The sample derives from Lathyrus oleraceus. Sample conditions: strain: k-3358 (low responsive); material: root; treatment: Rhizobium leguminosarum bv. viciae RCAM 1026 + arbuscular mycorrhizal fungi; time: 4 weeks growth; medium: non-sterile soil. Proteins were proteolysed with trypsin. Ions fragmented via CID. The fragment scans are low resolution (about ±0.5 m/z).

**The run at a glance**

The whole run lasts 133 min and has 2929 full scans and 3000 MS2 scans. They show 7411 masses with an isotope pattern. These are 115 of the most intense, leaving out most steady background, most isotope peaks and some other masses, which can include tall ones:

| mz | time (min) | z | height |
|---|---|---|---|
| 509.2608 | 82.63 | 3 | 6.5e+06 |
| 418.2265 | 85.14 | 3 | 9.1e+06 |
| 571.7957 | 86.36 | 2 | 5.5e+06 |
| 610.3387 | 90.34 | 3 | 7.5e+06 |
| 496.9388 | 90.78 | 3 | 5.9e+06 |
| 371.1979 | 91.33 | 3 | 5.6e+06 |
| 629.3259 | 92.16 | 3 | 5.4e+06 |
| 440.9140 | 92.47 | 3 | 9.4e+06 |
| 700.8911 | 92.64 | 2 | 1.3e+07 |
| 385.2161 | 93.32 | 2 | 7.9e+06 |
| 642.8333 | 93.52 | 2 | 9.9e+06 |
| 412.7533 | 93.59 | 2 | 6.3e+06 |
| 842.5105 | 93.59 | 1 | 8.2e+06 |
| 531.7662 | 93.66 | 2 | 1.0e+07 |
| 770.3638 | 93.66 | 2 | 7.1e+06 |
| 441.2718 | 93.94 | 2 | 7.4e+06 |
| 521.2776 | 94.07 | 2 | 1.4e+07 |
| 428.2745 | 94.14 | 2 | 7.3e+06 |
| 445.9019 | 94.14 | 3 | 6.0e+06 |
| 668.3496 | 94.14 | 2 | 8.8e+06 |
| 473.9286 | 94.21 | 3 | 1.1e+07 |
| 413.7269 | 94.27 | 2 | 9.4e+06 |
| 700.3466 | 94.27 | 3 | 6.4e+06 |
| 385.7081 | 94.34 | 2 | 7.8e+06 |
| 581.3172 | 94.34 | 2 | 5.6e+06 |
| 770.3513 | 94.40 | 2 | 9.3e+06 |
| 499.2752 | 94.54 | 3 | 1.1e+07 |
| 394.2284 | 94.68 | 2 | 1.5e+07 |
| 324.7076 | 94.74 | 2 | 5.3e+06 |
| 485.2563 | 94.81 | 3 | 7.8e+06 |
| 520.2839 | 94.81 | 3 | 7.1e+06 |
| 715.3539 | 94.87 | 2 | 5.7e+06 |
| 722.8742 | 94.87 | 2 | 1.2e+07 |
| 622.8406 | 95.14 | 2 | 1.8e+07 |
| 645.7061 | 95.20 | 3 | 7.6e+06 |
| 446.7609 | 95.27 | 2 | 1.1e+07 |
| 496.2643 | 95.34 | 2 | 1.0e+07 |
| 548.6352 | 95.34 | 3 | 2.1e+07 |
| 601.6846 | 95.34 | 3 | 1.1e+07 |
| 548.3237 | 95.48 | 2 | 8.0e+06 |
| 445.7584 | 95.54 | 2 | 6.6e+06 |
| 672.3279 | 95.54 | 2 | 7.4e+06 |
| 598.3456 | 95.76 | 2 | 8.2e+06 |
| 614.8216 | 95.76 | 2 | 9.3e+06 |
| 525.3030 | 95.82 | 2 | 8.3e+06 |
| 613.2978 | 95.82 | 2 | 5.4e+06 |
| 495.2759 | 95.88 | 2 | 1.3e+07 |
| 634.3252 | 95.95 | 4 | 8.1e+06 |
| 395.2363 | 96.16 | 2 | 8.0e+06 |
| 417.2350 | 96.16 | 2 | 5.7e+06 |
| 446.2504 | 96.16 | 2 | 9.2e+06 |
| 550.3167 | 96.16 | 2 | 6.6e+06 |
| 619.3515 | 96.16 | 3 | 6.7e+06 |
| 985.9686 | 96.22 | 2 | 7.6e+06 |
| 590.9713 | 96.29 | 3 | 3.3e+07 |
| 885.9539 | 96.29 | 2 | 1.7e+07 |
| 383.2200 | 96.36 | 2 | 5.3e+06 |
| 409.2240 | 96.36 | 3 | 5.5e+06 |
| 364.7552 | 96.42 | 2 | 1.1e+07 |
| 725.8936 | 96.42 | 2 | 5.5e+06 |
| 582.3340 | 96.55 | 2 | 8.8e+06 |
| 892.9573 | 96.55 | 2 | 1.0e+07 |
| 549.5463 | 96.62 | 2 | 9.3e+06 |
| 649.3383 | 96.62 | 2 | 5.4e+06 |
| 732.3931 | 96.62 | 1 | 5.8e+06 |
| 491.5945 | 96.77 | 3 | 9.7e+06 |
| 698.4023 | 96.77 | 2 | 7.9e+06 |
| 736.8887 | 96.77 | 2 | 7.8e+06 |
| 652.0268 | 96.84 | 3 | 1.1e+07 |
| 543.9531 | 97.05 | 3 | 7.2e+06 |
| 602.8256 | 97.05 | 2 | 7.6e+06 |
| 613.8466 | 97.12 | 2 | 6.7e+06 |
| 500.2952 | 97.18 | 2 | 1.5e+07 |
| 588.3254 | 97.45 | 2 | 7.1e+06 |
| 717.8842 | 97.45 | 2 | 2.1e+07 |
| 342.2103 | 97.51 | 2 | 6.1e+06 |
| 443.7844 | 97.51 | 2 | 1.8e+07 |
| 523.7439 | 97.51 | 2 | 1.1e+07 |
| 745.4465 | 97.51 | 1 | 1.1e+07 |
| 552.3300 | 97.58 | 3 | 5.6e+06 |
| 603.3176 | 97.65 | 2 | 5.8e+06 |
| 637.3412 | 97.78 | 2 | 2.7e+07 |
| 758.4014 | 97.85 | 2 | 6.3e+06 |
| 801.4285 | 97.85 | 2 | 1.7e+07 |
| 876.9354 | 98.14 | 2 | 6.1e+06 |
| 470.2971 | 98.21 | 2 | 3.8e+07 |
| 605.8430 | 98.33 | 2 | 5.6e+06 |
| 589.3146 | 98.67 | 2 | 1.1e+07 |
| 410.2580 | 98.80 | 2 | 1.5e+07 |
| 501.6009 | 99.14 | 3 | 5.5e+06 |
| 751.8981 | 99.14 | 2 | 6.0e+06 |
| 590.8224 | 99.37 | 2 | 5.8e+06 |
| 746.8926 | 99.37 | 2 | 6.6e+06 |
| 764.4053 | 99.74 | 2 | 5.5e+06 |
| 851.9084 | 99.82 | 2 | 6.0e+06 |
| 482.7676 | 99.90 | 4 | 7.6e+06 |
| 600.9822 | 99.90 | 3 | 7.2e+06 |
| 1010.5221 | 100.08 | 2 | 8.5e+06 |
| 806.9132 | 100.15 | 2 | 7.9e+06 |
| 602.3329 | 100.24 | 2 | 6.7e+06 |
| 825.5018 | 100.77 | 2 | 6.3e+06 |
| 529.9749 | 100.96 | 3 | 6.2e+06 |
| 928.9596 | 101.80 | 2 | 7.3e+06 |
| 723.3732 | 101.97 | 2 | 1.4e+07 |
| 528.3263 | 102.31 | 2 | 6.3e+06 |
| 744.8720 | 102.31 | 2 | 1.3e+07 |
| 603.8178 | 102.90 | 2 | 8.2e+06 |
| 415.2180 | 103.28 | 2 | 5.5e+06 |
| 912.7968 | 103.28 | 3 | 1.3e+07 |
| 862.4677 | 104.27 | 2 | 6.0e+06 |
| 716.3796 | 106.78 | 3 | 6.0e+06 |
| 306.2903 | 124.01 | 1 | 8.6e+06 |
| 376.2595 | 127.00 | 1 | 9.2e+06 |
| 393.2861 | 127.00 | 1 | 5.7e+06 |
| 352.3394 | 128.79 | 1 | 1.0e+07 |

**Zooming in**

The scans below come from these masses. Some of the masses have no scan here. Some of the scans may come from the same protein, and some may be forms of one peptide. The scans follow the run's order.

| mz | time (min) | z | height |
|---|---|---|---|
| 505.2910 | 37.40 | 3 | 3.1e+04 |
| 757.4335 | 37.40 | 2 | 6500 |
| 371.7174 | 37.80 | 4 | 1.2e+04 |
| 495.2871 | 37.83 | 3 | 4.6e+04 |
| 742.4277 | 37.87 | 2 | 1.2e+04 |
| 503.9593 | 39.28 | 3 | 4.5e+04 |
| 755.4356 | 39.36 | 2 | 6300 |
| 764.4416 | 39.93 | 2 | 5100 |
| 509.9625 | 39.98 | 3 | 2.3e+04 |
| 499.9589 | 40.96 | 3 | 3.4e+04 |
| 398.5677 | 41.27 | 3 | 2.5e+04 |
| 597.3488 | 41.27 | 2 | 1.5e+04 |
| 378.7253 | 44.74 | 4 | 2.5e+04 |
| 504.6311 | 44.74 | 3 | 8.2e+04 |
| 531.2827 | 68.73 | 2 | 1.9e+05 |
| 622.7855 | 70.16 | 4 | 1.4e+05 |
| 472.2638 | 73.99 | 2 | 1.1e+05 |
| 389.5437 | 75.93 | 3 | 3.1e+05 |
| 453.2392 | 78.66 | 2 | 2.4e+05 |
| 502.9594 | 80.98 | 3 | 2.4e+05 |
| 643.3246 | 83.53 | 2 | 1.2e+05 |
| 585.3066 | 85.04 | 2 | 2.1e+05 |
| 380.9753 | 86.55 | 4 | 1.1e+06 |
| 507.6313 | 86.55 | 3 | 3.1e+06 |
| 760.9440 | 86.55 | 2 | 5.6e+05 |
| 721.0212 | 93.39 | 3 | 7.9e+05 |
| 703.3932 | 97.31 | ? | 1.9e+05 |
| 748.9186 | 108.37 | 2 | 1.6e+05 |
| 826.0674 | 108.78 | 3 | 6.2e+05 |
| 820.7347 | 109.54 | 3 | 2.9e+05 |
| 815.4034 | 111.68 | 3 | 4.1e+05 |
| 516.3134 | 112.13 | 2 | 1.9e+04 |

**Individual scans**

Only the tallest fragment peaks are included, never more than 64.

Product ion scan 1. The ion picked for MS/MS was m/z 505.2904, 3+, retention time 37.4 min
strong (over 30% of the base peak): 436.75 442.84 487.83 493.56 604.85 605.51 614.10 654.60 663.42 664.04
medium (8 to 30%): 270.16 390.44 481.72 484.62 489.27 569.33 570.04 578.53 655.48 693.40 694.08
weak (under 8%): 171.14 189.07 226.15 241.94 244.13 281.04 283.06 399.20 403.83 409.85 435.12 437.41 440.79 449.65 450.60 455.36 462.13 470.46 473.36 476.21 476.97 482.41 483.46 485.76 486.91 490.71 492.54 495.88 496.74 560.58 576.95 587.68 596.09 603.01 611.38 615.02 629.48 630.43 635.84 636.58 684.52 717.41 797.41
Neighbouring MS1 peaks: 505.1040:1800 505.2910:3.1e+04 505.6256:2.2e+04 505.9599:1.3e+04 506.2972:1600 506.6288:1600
Interpreted peaks:
244.13	y_2 +PK
629.48	y_5 +EKK
578.53	y_10²⁺
614.10	y_11²⁺ +A
663.42	y_12²⁺ +V
442.84	y_12³⁺
189.07	b_2 +ST
717.41	b_7
390.44	y_7-H2O²⁺
569.33	y_10-H2O²⁺
270.16	b_3-H2O
Peptide call: STVAEKTPAEKKPK
P(correct): 99%
Source protein: a variant or close relative of Histone H2B (KIW84_075975, A0A9D4VWT4)

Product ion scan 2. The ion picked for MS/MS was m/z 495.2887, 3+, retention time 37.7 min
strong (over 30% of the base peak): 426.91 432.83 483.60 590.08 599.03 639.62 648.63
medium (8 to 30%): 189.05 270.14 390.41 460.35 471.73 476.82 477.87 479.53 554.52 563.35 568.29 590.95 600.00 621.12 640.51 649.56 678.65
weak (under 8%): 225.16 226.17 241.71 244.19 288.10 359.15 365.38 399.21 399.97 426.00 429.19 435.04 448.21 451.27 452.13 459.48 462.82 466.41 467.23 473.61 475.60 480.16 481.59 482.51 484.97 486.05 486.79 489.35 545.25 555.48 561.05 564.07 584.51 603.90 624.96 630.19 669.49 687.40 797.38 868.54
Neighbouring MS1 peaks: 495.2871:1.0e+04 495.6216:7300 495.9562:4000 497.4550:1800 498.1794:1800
Interpreted peaks:
244.19	y_2 +PK
797.38	y_7
399.21	y_7²⁺
868.54	y_8 +A
563.35	y_10²⁺ +EK
599.03	y_11²⁺ +A
648.63	y_12²⁺ +V
432.83	y_12³⁺
189.05	b_2 +ST
288.10	b_3 +V
359.15	b_4 +A
687.40	b_7 +EKA
621.12	b_12²⁺
390.41	y_7-H2O²⁺
554.52	y_10-H2O²⁺
590.08	y_11-H2O²⁺
639.62	y_12-H2O²⁺
270.14	b_3-H2O
Peptide call: STVAEKAPAEKKPK
P(correct): 99%
Source protein: a variant or close relative of Histone H2B (KIW84_075975, A0A9D4VWT4)

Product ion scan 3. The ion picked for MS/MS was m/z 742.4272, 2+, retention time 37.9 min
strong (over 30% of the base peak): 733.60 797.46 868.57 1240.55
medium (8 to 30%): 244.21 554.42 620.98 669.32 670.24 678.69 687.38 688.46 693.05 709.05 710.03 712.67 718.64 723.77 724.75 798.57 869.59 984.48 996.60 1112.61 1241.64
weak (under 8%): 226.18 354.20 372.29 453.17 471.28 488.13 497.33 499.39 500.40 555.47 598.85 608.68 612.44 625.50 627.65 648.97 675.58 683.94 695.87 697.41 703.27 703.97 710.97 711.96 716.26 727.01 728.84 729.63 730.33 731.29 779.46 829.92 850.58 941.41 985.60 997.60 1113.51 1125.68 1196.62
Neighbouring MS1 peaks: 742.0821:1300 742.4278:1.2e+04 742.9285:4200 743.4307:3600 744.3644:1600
The same neutral mass as scan 2, in a different charge state and at about the same time. Shared peaks include scan 2's b_7, b_12²⁺, y_2, y_7, y_8 and y_11²⁺.
Interpreted peaks:
244.21	y_2 +PK
372.29	y_3 +K
500.40	y_4 +K
797.46	y_7 +PAE
868.57	y_8 +A
996.60	y_9 +K
1125.68	y_10 +E
1196.62	y_11 +A
598.85	y_11²⁺
488.13	b_5
687.38	b_7 +KA
984.48	b_10 +PAE
1112.61	b_11 +K
1240.55	b_12 +K
620.98	b_12²⁺
226.18	y_2-H2O
354.20	y_3-H2O
779.46	y_7-H2O
850.58	y_8-H2O
554.42	y_10-H2O²⁺
669.32	b_7-H2O
733.60	precursor-H2O²⁺
670.24	b_7-H2O M+1
688.46	b_7 M+1
798.57	y_7 M+1
869.59	y_8 M+1
985.60	b_10 M+1
997.60	y_9 M+1
1113.51	b_11 M+1
1241.64	b_12 M+1
Peptide call: STVAEKAPAEKKPK
P(correct): 99%
Source protein: a variant or close relative of Histone H2B (KIW84_075975, A0A9D4VWT4)

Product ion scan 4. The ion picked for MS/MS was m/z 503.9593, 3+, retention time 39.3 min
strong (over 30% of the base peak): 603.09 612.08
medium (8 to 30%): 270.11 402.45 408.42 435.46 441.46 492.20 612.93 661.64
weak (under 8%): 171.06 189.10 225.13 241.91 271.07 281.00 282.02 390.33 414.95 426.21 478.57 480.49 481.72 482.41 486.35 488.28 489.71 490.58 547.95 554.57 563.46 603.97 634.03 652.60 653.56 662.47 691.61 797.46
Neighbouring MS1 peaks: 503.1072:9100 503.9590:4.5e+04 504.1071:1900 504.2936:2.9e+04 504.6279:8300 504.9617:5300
Interpreted peaks:
612.08	y_11²⁺
408.42	y_11³⁺
661.64	y_12²⁺ +V
634.03	b_12²⁺
390.33	y_7-H2O²⁺
489.71	y_9-H2O²⁺
603.09	y_11-H2O²⁺
402.45	y_11-H2O³⁺
652.60	y_12-H2O²⁺
270.11	b_3-H2O
486.35	a_5
441.46	b_9²⁺ or y_12³⁺
Peptide call: STVPEKAPAEKKPK
P(correct): 90%
Source protein: a variant or close relative of Histone H2B (KIW84_075975, A0A9D4VWT4)

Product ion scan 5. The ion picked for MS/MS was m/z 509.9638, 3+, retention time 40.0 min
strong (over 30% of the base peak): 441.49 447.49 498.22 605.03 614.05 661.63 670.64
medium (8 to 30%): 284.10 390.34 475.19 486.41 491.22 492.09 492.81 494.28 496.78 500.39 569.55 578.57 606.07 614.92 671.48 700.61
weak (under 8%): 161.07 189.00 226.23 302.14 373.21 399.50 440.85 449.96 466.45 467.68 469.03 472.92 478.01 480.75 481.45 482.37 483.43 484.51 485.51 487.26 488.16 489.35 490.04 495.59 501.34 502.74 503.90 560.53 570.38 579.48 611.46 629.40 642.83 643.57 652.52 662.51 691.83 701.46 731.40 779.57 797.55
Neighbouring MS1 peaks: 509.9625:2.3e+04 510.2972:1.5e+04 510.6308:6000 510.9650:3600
Interpreted peaks:
500.39	y_4
629.40	y_5 +E
700.61	y_6 +A
797.55	y_7 +P
578.57	y_10²⁺ +EKT
614.05	y_11²⁺ +A
670.64	y_12²⁺ +I
447.49	y_12³⁺
189.00	b_2 +ST
302.14	b_3 +I
373.21	b_4 +A
731.40	b_7 +EKT
390.34	y_7-H2O²⁺
605.03	y_11-H2O²⁺
661.63	y_12-H2O²⁺
284.10	b_3-H2O
161.07	a_2
501.34	y_4 M+1
701.46	y_6 M+1
Peptide call: STIAEKTPAEKKPK
P(correct): 99%
Source protein: a variant or close relative of Histone H2B (KIW84_075975, A0A9D4VWT4)

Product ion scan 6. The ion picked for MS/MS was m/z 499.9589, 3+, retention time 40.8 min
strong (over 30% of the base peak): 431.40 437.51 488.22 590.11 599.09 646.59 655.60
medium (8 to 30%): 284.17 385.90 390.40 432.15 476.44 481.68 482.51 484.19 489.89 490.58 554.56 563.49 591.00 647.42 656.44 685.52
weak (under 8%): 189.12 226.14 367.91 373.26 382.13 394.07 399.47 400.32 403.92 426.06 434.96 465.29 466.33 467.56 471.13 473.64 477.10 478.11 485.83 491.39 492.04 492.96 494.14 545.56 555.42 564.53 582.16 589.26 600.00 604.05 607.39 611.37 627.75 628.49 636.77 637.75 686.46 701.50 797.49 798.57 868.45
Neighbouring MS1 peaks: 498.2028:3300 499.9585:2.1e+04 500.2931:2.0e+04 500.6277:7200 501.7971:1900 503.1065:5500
Interpreted peaks:
797.49	y_7
868.45	y_8 +A
563.49	y_10²⁺ +EK
599.09	y_11²⁺ +A
373.26	b_4
701.50	b_7 +EKA
611.37	y_5-H2O
390.40	y_7-H2O²⁺
489.89	y_9-H2O²⁺
284.17	b_3-H2O
484.19	b_5-H2O
Peptide call: TTVAEKAPAEKKPK
P(correct): 99%
Source protein: Histone H2B (KIW84_075975, A0A9D4VWT4)

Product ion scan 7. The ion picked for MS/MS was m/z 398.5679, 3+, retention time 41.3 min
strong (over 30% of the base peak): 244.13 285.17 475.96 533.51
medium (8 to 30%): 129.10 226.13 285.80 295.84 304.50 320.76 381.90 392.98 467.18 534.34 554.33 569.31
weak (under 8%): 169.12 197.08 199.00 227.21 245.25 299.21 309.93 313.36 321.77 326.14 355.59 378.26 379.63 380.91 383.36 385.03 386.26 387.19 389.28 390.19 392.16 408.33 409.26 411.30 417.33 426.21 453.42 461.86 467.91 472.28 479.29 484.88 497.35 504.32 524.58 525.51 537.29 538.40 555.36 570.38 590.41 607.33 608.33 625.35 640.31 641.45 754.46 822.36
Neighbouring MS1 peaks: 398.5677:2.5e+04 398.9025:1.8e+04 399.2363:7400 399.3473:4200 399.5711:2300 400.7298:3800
Interpreted peaks:
244.13	y_2 +PK
472.28	y_4 +VE
569.31	y_5 +P
285.17	y_5²⁺
640.31	y_6 +A
320.76	y_6²⁺
484.88	y_9²⁺ +AEK
533.51	y_10²⁺ +P
226.13	b_2 +KP
426.21	b_4 +AE
554.33	b_5 +K
625.35	b_6 +A
313.36	b_6²⁺
411.30	b_8²⁺ +PV
475.96	b_9²⁺ +E
129.10	y_1-H2O
607.33	b_6-H2O
304.50	b_6-H2O²⁺ or b_6-NH3²⁺
467.18	b_9-H2O²⁺ or b_9-NH3²⁺
555.36	b_5 M+1
570.38	y_5 M+1
641.45	y_6 M+1
Peptide call: KPAEKAPVEPK
P(correct): 99%
Source protein: a variant or close relative of Histone H2B (KIW84_075975, A0A9D4VWT4)

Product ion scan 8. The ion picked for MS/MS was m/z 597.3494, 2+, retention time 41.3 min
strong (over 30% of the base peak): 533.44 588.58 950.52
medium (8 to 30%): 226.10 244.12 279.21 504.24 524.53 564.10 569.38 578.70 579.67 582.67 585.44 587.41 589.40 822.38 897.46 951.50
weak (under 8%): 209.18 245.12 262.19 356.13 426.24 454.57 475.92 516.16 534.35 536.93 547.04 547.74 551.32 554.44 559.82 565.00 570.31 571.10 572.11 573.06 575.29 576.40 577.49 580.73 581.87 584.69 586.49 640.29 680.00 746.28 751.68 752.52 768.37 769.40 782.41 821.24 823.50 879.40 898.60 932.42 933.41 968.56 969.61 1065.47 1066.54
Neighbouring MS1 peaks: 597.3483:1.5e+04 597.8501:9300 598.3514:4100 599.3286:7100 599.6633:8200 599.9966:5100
Same neutral mass as scan 7, at another charge and at about the same time. Shared peaks include that scan's b_2, b_4, y_2, y_5, y_6 and y_10²⁺.
Interpreted peaks:
244.12	y_2 +PK
569.38	y_5 +PVE
640.29	y_6 +A
768.37	y_7 +K
897.46	y_8 +E
968.56	y_9 +A
1065.47	y_10 +P
533.44	y_10²⁺
226.10	b_2 +KP
426.24	b_4 +AE
950.52	b_9
356.13	y_3-NH3
551.32	y_5-H2O
879.40	y_8-H2O
209.18	b_2-NH3
279.21	b_3-H2O
932.42	b_9-H2O
524.53	b_10²⁺ or y_10-H2O²⁺
588.58	precursor-H2O²⁺
769.40	y_7 M+1
898.60	y_8 M+1
Peptide call: KPAEKAPVEPK
P(correct): 99%
Source protein: a variant or close relative of Histone H2B (KIW84_075975, A0A9D4VWT4)

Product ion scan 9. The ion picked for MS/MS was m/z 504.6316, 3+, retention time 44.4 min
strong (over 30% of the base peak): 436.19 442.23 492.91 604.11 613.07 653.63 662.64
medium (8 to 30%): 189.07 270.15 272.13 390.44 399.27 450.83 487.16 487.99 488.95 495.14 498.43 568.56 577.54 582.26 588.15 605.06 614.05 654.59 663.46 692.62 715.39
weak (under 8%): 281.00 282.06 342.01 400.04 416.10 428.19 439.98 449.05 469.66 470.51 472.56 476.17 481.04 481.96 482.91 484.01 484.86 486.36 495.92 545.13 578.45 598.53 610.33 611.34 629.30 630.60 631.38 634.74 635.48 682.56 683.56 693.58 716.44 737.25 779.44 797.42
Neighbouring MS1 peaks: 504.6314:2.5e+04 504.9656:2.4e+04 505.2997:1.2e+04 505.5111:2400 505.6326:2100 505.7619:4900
Interpreted peaks:
629.30	y_5
797.42	y_7 +PA
399.27	y_7²⁺
577.54	y_10²⁺ +EKV
613.07	y_11²⁺ +A
662.64	y_12²⁺ +V
189.07	b_2 +ST
715.39	b_7
390.44	y_7-H2O²⁺
568.56	y_10-H2O²⁺
653.63	y_12-H2O²⁺
270.15	b_3-H2O
442.23	b_9²⁺ or y_12³⁺
716.44	b_7 M+1
Peptide call: STVAEKVPAEKKPK
P(correct): 99%
Source protein: a variant or close relative of Histone H2B (KIW84_075975, A0A9D4VWT4)

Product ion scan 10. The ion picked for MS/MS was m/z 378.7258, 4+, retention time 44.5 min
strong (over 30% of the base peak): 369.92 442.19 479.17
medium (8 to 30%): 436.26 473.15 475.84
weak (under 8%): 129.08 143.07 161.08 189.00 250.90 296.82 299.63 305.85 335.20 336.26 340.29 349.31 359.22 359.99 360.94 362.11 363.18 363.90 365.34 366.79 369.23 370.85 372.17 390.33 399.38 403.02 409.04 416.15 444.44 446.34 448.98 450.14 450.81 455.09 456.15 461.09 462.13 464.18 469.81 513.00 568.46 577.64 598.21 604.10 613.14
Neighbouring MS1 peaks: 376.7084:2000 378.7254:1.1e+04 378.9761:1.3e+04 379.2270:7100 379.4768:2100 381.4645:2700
Same neutral mass as scan 9, in a different charge state and at about the same time. Shared peaks include scan 9's b_2, y_7²⁺ and y_11²⁺.
Interpreted peaks:
372.17	y_3 +KPK
399.38	y_7²⁺
448.98	y_8²⁺ +V
613.14	y_11²⁺ +AEK
475.84	y_13³⁺ +TV
189.00	b_2 +ST
436.26	y_12-H2O³⁺ or y_12-NH3³⁺
442.19	b_9²⁺ or y_12³⁺
Peptide call: STVAEKVPAEKKPK
P(correct): 99%
Source protein: a variant or close relative of Histone H2B (KIW84_075975, A0A9D4VWT4)

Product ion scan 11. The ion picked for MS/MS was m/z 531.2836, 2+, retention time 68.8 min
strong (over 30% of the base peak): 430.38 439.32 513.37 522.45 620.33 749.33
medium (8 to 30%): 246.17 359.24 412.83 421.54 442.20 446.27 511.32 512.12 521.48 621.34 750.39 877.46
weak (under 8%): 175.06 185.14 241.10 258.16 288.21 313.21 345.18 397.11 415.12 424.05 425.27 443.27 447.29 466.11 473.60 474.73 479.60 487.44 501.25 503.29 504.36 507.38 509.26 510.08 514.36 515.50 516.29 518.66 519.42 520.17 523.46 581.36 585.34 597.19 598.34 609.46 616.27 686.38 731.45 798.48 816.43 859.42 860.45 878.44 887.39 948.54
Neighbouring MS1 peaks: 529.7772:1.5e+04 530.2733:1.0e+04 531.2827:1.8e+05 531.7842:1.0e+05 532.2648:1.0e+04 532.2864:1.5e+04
Interpreted peaks:
175.06	y_1 +R
246.17	y_2 +A
359.24	y_3 +L
446.27	y_4 +S
620.33	y_6 +SS
749.33	y_7 +E
877.46	y_8 +Q
439.32	y_8²⁺
948.54	y_9 +A
474.73	y_9²⁺
185.14	b_2 +LA
313.21	b_3 +Q
442.20	b_4 +E
616.27	b_6 +SS
816.43	b_8 +SL
887.39	b_9 +A
731.45	y_7-H2O
430.38	y_8-H2O²⁺
511.32	b_5-H2O
598.34	b_6-H2O
686.38	b_7-NH3
798.48	b_8-H2O
501.25	a_5
522.45	precursor-H2O²⁺
443.27	b_4 M+1
447.29	y_4 M+1
621.34	y_6 M+1
750.39	y_7 M+1
878.44	y_8 M+1
Peptide call: LAQESSSLAR
P(correct): 99%
Source protein: a variant or close relative of Histone H2B (KIW84_075975, A0A9D4VWT4)

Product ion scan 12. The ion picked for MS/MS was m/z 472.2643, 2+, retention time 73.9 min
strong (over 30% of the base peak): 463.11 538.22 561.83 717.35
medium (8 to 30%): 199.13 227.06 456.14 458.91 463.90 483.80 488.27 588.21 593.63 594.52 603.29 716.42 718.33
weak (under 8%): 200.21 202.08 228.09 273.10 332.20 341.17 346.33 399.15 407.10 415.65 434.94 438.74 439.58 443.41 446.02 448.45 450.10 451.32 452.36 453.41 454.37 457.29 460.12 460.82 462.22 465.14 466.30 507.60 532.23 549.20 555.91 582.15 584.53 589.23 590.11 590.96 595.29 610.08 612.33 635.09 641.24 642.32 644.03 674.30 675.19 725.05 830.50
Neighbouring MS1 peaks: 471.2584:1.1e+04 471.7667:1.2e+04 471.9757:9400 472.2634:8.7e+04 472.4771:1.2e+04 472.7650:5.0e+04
Interpreted peaks:
332.20	y_3 +NAK
488.27	y_5 +GV
603.29	y_6 +D
717.35	y_7 +N
830.50	y_8 +L
227.06	b_2 +IL
341.17	b_3 +N
456.14	b_4 +D
612.33	b_6 +GV
199.13	a_2
463.11	precursor-H2O²⁺
457.29	b_4 M+1
718.33	y_7 M+1
Peptide call: ILNDGVNAK
P(correct): 99%
Source protein: 60S ribosomal protein L10 (KIW84_021974, A0A9D5B626)

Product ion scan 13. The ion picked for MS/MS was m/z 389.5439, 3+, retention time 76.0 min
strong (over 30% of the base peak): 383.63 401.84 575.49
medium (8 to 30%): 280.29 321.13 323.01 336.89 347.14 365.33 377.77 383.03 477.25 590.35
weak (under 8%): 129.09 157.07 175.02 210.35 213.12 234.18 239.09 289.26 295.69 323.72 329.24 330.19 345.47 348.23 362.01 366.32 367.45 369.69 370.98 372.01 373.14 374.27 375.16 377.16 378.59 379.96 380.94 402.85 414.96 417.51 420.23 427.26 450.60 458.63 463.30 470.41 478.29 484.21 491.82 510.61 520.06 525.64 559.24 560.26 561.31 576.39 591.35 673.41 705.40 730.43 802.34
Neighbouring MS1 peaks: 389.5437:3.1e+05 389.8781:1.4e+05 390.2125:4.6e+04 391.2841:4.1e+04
Interpreted peaks:
321.13	y_3 +SSK
420.23	y_4 +V
477.25	y_5 +G
239.09	y_5²⁺
590.35	y_6 +I
401.84	y_8²⁺ +PD
470.41	y_9²⁺ +H
129.09	y_1-H2O
560.26	b_5-NH3
280.29	b_5-H2O²⁺
336.89	b_6-H2O²⁺
347.14	b_3-H2O or y_10³⁺
365.33	b_7-H2O²⁺ or b_3
383.63	precursor-H2O³⁺
478.29	y_5 M+1
561.31	b_5-NH3 M+1
591.35	y_6 M+1
Peptide call: QVHPDIGVSSK
P(correct): 99%
Source protein: a variant or close relative of Histone H2B (KIW84_075975, A0A9D4VWT4)

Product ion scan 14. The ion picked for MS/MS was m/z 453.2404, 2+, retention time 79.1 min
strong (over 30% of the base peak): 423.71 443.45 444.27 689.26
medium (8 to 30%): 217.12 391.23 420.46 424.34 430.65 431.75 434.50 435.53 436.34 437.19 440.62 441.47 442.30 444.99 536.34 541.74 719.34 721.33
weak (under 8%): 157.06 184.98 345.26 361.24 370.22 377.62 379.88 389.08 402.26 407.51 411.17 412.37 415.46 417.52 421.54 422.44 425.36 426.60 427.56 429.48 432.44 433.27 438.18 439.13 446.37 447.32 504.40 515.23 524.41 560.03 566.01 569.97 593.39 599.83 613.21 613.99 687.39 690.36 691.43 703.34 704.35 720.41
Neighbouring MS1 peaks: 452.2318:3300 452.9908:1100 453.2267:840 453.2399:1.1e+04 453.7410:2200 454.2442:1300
Interpreted peaks: none
Peptide call: no reliable match

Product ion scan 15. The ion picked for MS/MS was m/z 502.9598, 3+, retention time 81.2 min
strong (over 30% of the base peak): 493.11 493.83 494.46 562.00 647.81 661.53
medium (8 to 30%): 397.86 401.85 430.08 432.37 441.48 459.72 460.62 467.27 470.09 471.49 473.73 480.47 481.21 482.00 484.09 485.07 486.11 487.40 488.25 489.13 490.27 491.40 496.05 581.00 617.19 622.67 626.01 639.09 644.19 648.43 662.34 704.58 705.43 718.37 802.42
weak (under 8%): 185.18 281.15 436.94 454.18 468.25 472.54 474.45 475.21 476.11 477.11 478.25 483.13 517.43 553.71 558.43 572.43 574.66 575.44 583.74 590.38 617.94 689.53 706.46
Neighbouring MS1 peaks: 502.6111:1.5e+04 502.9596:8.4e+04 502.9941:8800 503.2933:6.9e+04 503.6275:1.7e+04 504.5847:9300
Interpreted peaks:
477.11	y_5
590.38	y_6 +I
583.74	y_11²⁺
647.81	y_12²⁺ +K
704.58	y_13²⁺ +L
459.72	b_8²⁺
572.43	y_6-H2O
185.18	a_2
401.85	y_8²⁺ or b_7²⁺
470.09	y_13³⁺ or y_9²⁺
705.43	b_6 or y_7
802.42	y_8 or b_7
Peptide call: VLKQVHPDIGVSSK
P(correct): 99%
Source protein: a variant or close relative of Histone H2B (KIW84_075975, A0A9D4VWT4)

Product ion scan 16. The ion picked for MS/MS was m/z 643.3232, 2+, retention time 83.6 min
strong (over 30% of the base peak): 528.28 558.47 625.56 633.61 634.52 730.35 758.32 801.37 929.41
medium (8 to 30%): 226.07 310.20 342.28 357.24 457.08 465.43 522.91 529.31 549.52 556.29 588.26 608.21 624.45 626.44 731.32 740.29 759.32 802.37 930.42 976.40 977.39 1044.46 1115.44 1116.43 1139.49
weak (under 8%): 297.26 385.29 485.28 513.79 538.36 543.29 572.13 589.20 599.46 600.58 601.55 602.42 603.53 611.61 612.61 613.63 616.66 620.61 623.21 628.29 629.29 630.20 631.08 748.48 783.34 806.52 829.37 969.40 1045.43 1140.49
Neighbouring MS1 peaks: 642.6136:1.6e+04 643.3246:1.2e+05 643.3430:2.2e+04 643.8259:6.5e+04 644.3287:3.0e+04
Interpreted peaks:
310.20	y_2 +YK
457.08	y_3 +F
528.28	y_4 +A
730.35	y_6 +SD
801.37	y_7 +A
929.41	y_8 +K
465.43	y_8²⁺
1044.46	y_9 +D
522.91	y_9²⁺
1115.44	y_10 +A
558.47	y_10²⁺
357.24	b_4
485.28	b_5 +K
556.29	b_6 +A
758.32	b_8 +SD
829.37	b_9 +A
976.40	b_10 +F
1139.49	b_11 +Y
783.34	y_7-H2O
538.36	b_6-H2O
740.29	b_8-H2O
634.52	precursor-H2O²⁺
529.31	y_4 M+1
731.32	y_6 M+1
759.32	b_8 M+1
802.37	y_7 M+1
930.42	y_8 M+1
977.39	b_10 M+1
1045.43	y_9 M+1
1116.43	y_10 M+1
1140.49	b_11 M+1
Peptide call: AVADKASDAFYK
P(correct): 99%
Source protein: Protein hir2 (KIW84_011941, A0A9D5BG96)

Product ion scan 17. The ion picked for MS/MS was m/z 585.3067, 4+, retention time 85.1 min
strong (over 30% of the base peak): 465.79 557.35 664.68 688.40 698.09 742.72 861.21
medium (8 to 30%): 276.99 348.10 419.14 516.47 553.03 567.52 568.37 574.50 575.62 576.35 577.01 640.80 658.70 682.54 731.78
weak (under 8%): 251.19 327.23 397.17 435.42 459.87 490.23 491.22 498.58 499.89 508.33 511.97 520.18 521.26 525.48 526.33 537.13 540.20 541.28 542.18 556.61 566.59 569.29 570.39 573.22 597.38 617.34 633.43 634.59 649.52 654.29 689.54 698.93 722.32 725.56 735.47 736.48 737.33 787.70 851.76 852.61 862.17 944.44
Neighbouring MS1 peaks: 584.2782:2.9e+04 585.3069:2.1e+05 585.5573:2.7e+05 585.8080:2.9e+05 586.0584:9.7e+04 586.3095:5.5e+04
Interpreted peaks: none
Peptide call: no peptide assigned

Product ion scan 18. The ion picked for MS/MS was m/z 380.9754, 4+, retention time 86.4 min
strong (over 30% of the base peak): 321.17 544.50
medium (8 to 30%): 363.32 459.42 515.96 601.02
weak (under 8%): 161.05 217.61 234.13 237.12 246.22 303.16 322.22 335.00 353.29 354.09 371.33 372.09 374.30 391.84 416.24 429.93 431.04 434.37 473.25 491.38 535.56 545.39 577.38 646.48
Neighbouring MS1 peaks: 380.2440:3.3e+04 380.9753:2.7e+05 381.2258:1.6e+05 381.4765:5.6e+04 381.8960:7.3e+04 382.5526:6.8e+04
Interpreted peaks:
321.17	y_3 +SSK
161.05	y_3²⁺
434.37	y_4 +I
217.61	y_4²⁺
459.42	b_8²⁺
515.96	b_9²⁺ +I
544.50	b_10²⁺ +G
363.32	b_10³⁺
601.02	b_11²⁺ +I
Peptide call: VLKQVHPDIGISSK
P(correct): 90%
Source protein: Histone H2B (KIW84_075975, A0A9D4VWT4)

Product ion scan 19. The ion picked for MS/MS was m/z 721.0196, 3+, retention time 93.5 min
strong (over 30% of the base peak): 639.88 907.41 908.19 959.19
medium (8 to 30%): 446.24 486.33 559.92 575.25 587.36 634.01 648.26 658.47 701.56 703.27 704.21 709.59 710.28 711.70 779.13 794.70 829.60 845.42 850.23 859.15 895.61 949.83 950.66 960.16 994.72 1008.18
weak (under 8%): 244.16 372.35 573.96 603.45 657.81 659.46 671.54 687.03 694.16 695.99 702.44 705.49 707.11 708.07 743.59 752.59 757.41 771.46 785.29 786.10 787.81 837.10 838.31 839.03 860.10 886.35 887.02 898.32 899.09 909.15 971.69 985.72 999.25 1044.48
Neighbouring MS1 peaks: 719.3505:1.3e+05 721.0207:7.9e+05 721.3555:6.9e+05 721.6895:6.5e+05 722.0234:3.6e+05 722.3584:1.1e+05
Interpreted peaks: none
Peptide call: unidentified

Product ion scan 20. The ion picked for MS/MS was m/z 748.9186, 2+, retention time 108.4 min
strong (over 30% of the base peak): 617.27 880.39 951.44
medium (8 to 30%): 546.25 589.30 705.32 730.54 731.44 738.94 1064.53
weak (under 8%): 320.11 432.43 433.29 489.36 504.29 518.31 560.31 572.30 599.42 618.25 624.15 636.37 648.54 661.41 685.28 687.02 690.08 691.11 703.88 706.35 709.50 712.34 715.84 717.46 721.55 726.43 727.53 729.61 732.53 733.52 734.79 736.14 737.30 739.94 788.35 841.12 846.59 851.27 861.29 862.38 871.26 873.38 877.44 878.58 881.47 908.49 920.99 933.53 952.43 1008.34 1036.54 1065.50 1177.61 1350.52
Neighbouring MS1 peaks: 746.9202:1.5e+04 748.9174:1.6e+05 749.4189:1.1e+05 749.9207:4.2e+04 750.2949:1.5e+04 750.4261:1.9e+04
Interpreted peaks:
489.36	y_5
636.37	y_6 +F
880.39	y_8 +PF
951.44	y_9 +A
1064.53	y_10 +L
1177.61	y_11 +L
320.11	b_3 +GYV
433.29	b_4 +L
546.25	b_5 +L
617.27	b_6 +A
1065.50	b_10
862.38	y_8-H2O
933.53	y_9-H2O
599.42	b_6-H2O
518.31	a_5
589.30	a_6 or y_11²⁺
881.47	y_8 M+1
952.43	y_9 M+1
Peptide call: GYVLLAPFFGGTVR
P(correct): 99%
Source protein: Alpha/beta hydrolase fold-3 domain-containing protein (KIW84_075480, A0A9D4VV27)

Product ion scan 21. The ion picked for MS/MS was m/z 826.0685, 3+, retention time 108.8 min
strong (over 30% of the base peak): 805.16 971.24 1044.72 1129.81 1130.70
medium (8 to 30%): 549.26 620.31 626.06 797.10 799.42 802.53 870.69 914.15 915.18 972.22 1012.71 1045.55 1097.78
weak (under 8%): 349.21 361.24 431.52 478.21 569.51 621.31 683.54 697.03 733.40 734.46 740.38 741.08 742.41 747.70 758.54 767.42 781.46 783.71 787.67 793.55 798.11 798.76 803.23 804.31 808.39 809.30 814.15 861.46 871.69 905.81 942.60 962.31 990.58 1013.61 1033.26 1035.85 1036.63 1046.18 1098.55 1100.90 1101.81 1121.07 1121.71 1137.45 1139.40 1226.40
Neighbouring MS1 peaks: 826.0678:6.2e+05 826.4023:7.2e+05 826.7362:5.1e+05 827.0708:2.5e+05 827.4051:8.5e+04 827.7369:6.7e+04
Interpreted peaks:
349.21	y_3 +SSR
478.21	y_4 +E
549.26	y_5 +A
620.31	y_6 +A
733.40	y_7 +L
861.46	y_8 +K
990.58	y_9 +E
1137.45	y_10 +F
626.06	y_11²⁺ +I
683.54	y_12²⁺ +D
740.38	y_13²⁺ +N
797.10	y_14²⁺ +I
870.69	y_15²⁺ +F
914.15	y_16²⁺ +S
971.24	y_17²⁺ +N
1044.72	y_18²⁺ +M(+15.99)
1129.81	y_20²⁺ +GI
802.53	y_21³⁺ +M(+15.99)
1226.40	b_11
808.39	b_14²⁺ +IFE
799.42	b_14-H2O²⁺
621.31	y_6 M+1
734.46	y_7 M+1
Peptide call: AM(+15.99)GIM(+15.99)NSFINDIFEKLAAESSR
P(correct): 99%
Source protein: Histone H2B (KIW84_075975, A0A9D4VWT4)

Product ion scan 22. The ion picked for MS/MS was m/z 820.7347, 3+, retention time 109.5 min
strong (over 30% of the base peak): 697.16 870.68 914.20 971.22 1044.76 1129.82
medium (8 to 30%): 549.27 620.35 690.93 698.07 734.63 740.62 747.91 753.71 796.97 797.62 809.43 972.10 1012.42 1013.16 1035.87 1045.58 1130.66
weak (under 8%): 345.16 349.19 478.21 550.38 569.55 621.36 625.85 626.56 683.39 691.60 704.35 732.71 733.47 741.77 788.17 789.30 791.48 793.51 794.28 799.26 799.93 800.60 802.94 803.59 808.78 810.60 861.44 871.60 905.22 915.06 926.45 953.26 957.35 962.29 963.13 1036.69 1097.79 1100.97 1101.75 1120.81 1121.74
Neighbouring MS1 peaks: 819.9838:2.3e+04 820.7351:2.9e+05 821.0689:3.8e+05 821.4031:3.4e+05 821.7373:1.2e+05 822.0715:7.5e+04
Against scan 21, the neutral mass is about 16.00 Da lighter. Recurring here: that scan's y_12²⁺, y_13²⁺, y_14²⁺, y_15²⁺, y_16²⁺, y_17²⁺, y_18²⁺ and y_20²⁺.
Interpreted peaks:
349.19	y_3 +SSR
478.21	y_4 +E
549.27	y_5 +A
620.35	y_6 +A
733.47	y_7 +L
861.44	y_8 +K
625.85	y_11²⁺ +IFE
683.39	y_12²⁺ +D
740.62	y_13²⁺ +N
796.97	y_14²⁺ +I
870.68	y_15²⁺ +F
914.20	y_16²⁺ +S
971.22	y_17²⁺ +N
1044.76	y_18²⁺ +M(+15.99)
697.16	y_18³⁺
734.63	y_19³⁺ +I
1129.82	y_20²⁺ +G
753.71	y_20³⁺
550.38	y_5 M+1
621.36	y_6 M+1
Peptide call: AMGIM(+15.99)NSFINDIFEKLAAESSR
P(correct): 95%
Source protein: Histone H2B (KIW84_075975, A0A9D4VWT4)

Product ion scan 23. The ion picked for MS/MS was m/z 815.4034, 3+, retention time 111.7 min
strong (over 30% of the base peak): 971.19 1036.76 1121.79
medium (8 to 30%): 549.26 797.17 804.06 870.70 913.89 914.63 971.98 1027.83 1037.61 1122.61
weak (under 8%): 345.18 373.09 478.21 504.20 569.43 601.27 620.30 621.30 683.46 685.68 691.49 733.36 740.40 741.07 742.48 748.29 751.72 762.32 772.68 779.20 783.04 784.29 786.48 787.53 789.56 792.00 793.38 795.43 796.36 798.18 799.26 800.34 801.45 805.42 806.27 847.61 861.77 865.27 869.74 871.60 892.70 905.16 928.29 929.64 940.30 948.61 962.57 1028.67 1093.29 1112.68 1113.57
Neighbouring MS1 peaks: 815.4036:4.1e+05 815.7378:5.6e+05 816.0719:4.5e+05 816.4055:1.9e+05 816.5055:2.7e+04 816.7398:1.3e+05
Compared with scan 22, the neutral mass is about 15.99 Da lighter. Shared peaks include that scan's y_6, y_7, y_12²⁺, y_13²⁺, y_14²⁺, y_15²⁺, y_16²⁺ and y_17²⁺. Shifted by that mass, divided by the ion's charge: that scan's y_18²⁺ to 1036.76, y_20²⁺ to 1121.79.
Interpreted peaks:
478.21	y_4
549.26	y_5 +A
620.30	y_6 +A
733.36	y_7 +L
683.46	y_12²⁺
740.40	y_13²⁺ +N
797.17	y_14²⁺ +I
870.70	y_15²⁺ +F
913.89	y_16²⁺ +S
971.19	y_17²⁺ +N
1036.76	y_18²⁺ +M
1093.29	y_19²⁺ +I
1121.79	y_20²⁺ +G
373.09	b_4
601.27	b_6-NH3
1027.83	y_18-H2O²⁺ or y_18-NH3²⁺
621.30	y_6 M+1
Peptide call: AMGIMNSFINDIFEKLAAESSR
P(correct): 95%
Source protein: Histone H2B (KIW84_075975, A0A9D4VWT4)

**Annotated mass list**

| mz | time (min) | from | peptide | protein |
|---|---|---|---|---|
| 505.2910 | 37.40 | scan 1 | STVAEKTPAEKKPK | a variant or close relative of Histone H2B (A0A9D4VWT4) |
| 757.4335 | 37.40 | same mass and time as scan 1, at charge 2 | STVAEKTPAEKKPK | a variant or close relative of Histone H2B (A0A9D4VWT4) |
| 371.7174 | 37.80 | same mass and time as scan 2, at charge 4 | STVAEKAPAEKKPK | a variant or close relative of Histone H2B (A0A9D4VWT4) |
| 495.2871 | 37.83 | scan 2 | STVAEKAPAEKKPK | a variant or close relative of Histone H2B (A0A9D4VWT4) |
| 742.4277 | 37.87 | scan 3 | STVAEKAPAEKKPK | a variant or close relative of Histone H2B (A0A9D4VWT4) |
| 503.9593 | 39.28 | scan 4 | STVPEKAPAEKKPK | a variant or close relative of Histone H2B (A0A9D4VWT4) |
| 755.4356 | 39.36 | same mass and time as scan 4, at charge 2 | STVPEKAPAEKKPK | a variant or close relative of Histone H2B (A0A9D4VWT4) |
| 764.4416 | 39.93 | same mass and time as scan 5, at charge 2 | STIAEKTPAEKKPK | a variant or close relative of Histone H2B (A0A9D4VWT4) |
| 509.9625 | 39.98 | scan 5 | STIAEKTPAEKKPK | a variant or close relative of Histone H2B (A0A9D4VWT4) |
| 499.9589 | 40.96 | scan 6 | TTVAEKAPAEKKPK | Histone H2B (A0A9D4VWT4) |
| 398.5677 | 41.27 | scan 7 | KPAEKAPVEPK | a variant or close relative of Histone H2B (A0A9D4VWT4) |
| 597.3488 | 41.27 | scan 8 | KPAEKAPVEPK | a variant or close relative of Histone H2B (A0A9D4VWT4) |
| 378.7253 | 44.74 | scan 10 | STVAEKVPAEKKPK | a variant or close relative of Histone H2B (A0A9D4VWT4) |
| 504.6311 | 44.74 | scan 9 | STVAEKVPAEKKPK | a variant or close relative of Histone H2B (A0A9D4VWT4) |
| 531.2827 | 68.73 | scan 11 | LAQESSSLAR | a variant or close relative of Histone H2B (A0A9D4VWT4) |
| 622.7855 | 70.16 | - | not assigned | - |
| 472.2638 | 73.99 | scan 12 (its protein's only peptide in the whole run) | ILNDGVNAK | 60S ribosomal protein L10 (A0A9D5B626) (rests on one peptide) |
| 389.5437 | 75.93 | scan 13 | QVHPDIGVSSK | a variant or close relative of Histone H2B (A0A9D4VWT4) |
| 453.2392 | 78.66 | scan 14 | not assigned | - |
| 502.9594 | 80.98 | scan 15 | VLKQVHPDIGVSSK | a variant or close relative of Histone H2B (A0A9D4VWT4) |
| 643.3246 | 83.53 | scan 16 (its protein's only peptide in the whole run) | AVADKASDAFYK | Protein hir2 (A0A9D5BG96) (rests on one peptide) |
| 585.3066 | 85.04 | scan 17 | not assigned | - |
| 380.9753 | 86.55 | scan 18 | VLKQVHPDIGISSK | Histone H2B (A0A9D4VWT4) |
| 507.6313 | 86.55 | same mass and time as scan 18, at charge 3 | VLKQVHPDIGISSK | Histone H2B (A0A9D4VWT4) |
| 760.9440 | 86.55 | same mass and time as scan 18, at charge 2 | VLKQVHPDIGISSK | Histone H2B (A0A9D4VWT4) |
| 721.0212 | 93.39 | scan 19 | not assigned | - |
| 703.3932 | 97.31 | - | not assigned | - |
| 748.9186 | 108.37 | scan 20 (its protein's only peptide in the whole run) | GYVLLAPFFGGTVR | Alpha/beta hydrolase fold-3 domain-containing protein (A0A9D4VV27) (rests on one peptide) |
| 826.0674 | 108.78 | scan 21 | AM(+15.99)GIM(+15.99)NSFINDIFEKLAAESSR | Histone H2B (A0A9D4VWT4) |
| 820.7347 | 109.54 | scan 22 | AMGIM(+15.99)NSFINDIFEKLAAESSR | Histone H2B (A0A9D4VWT4) |
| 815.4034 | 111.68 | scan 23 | AMGIMNSFINDIFEKLAAESSR | Histone H2B (A0A9D4VWT4) |
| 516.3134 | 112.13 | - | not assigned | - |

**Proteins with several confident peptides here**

- Scans 1, 2, 3, 4, 5, 6, 7, 8, 9, 10, 11, 13, 15, 18, 21, 22 and 23: 12 peptides of Histone H2B (KIW84_075975, A0A9D4VWT4) or of its close relatives.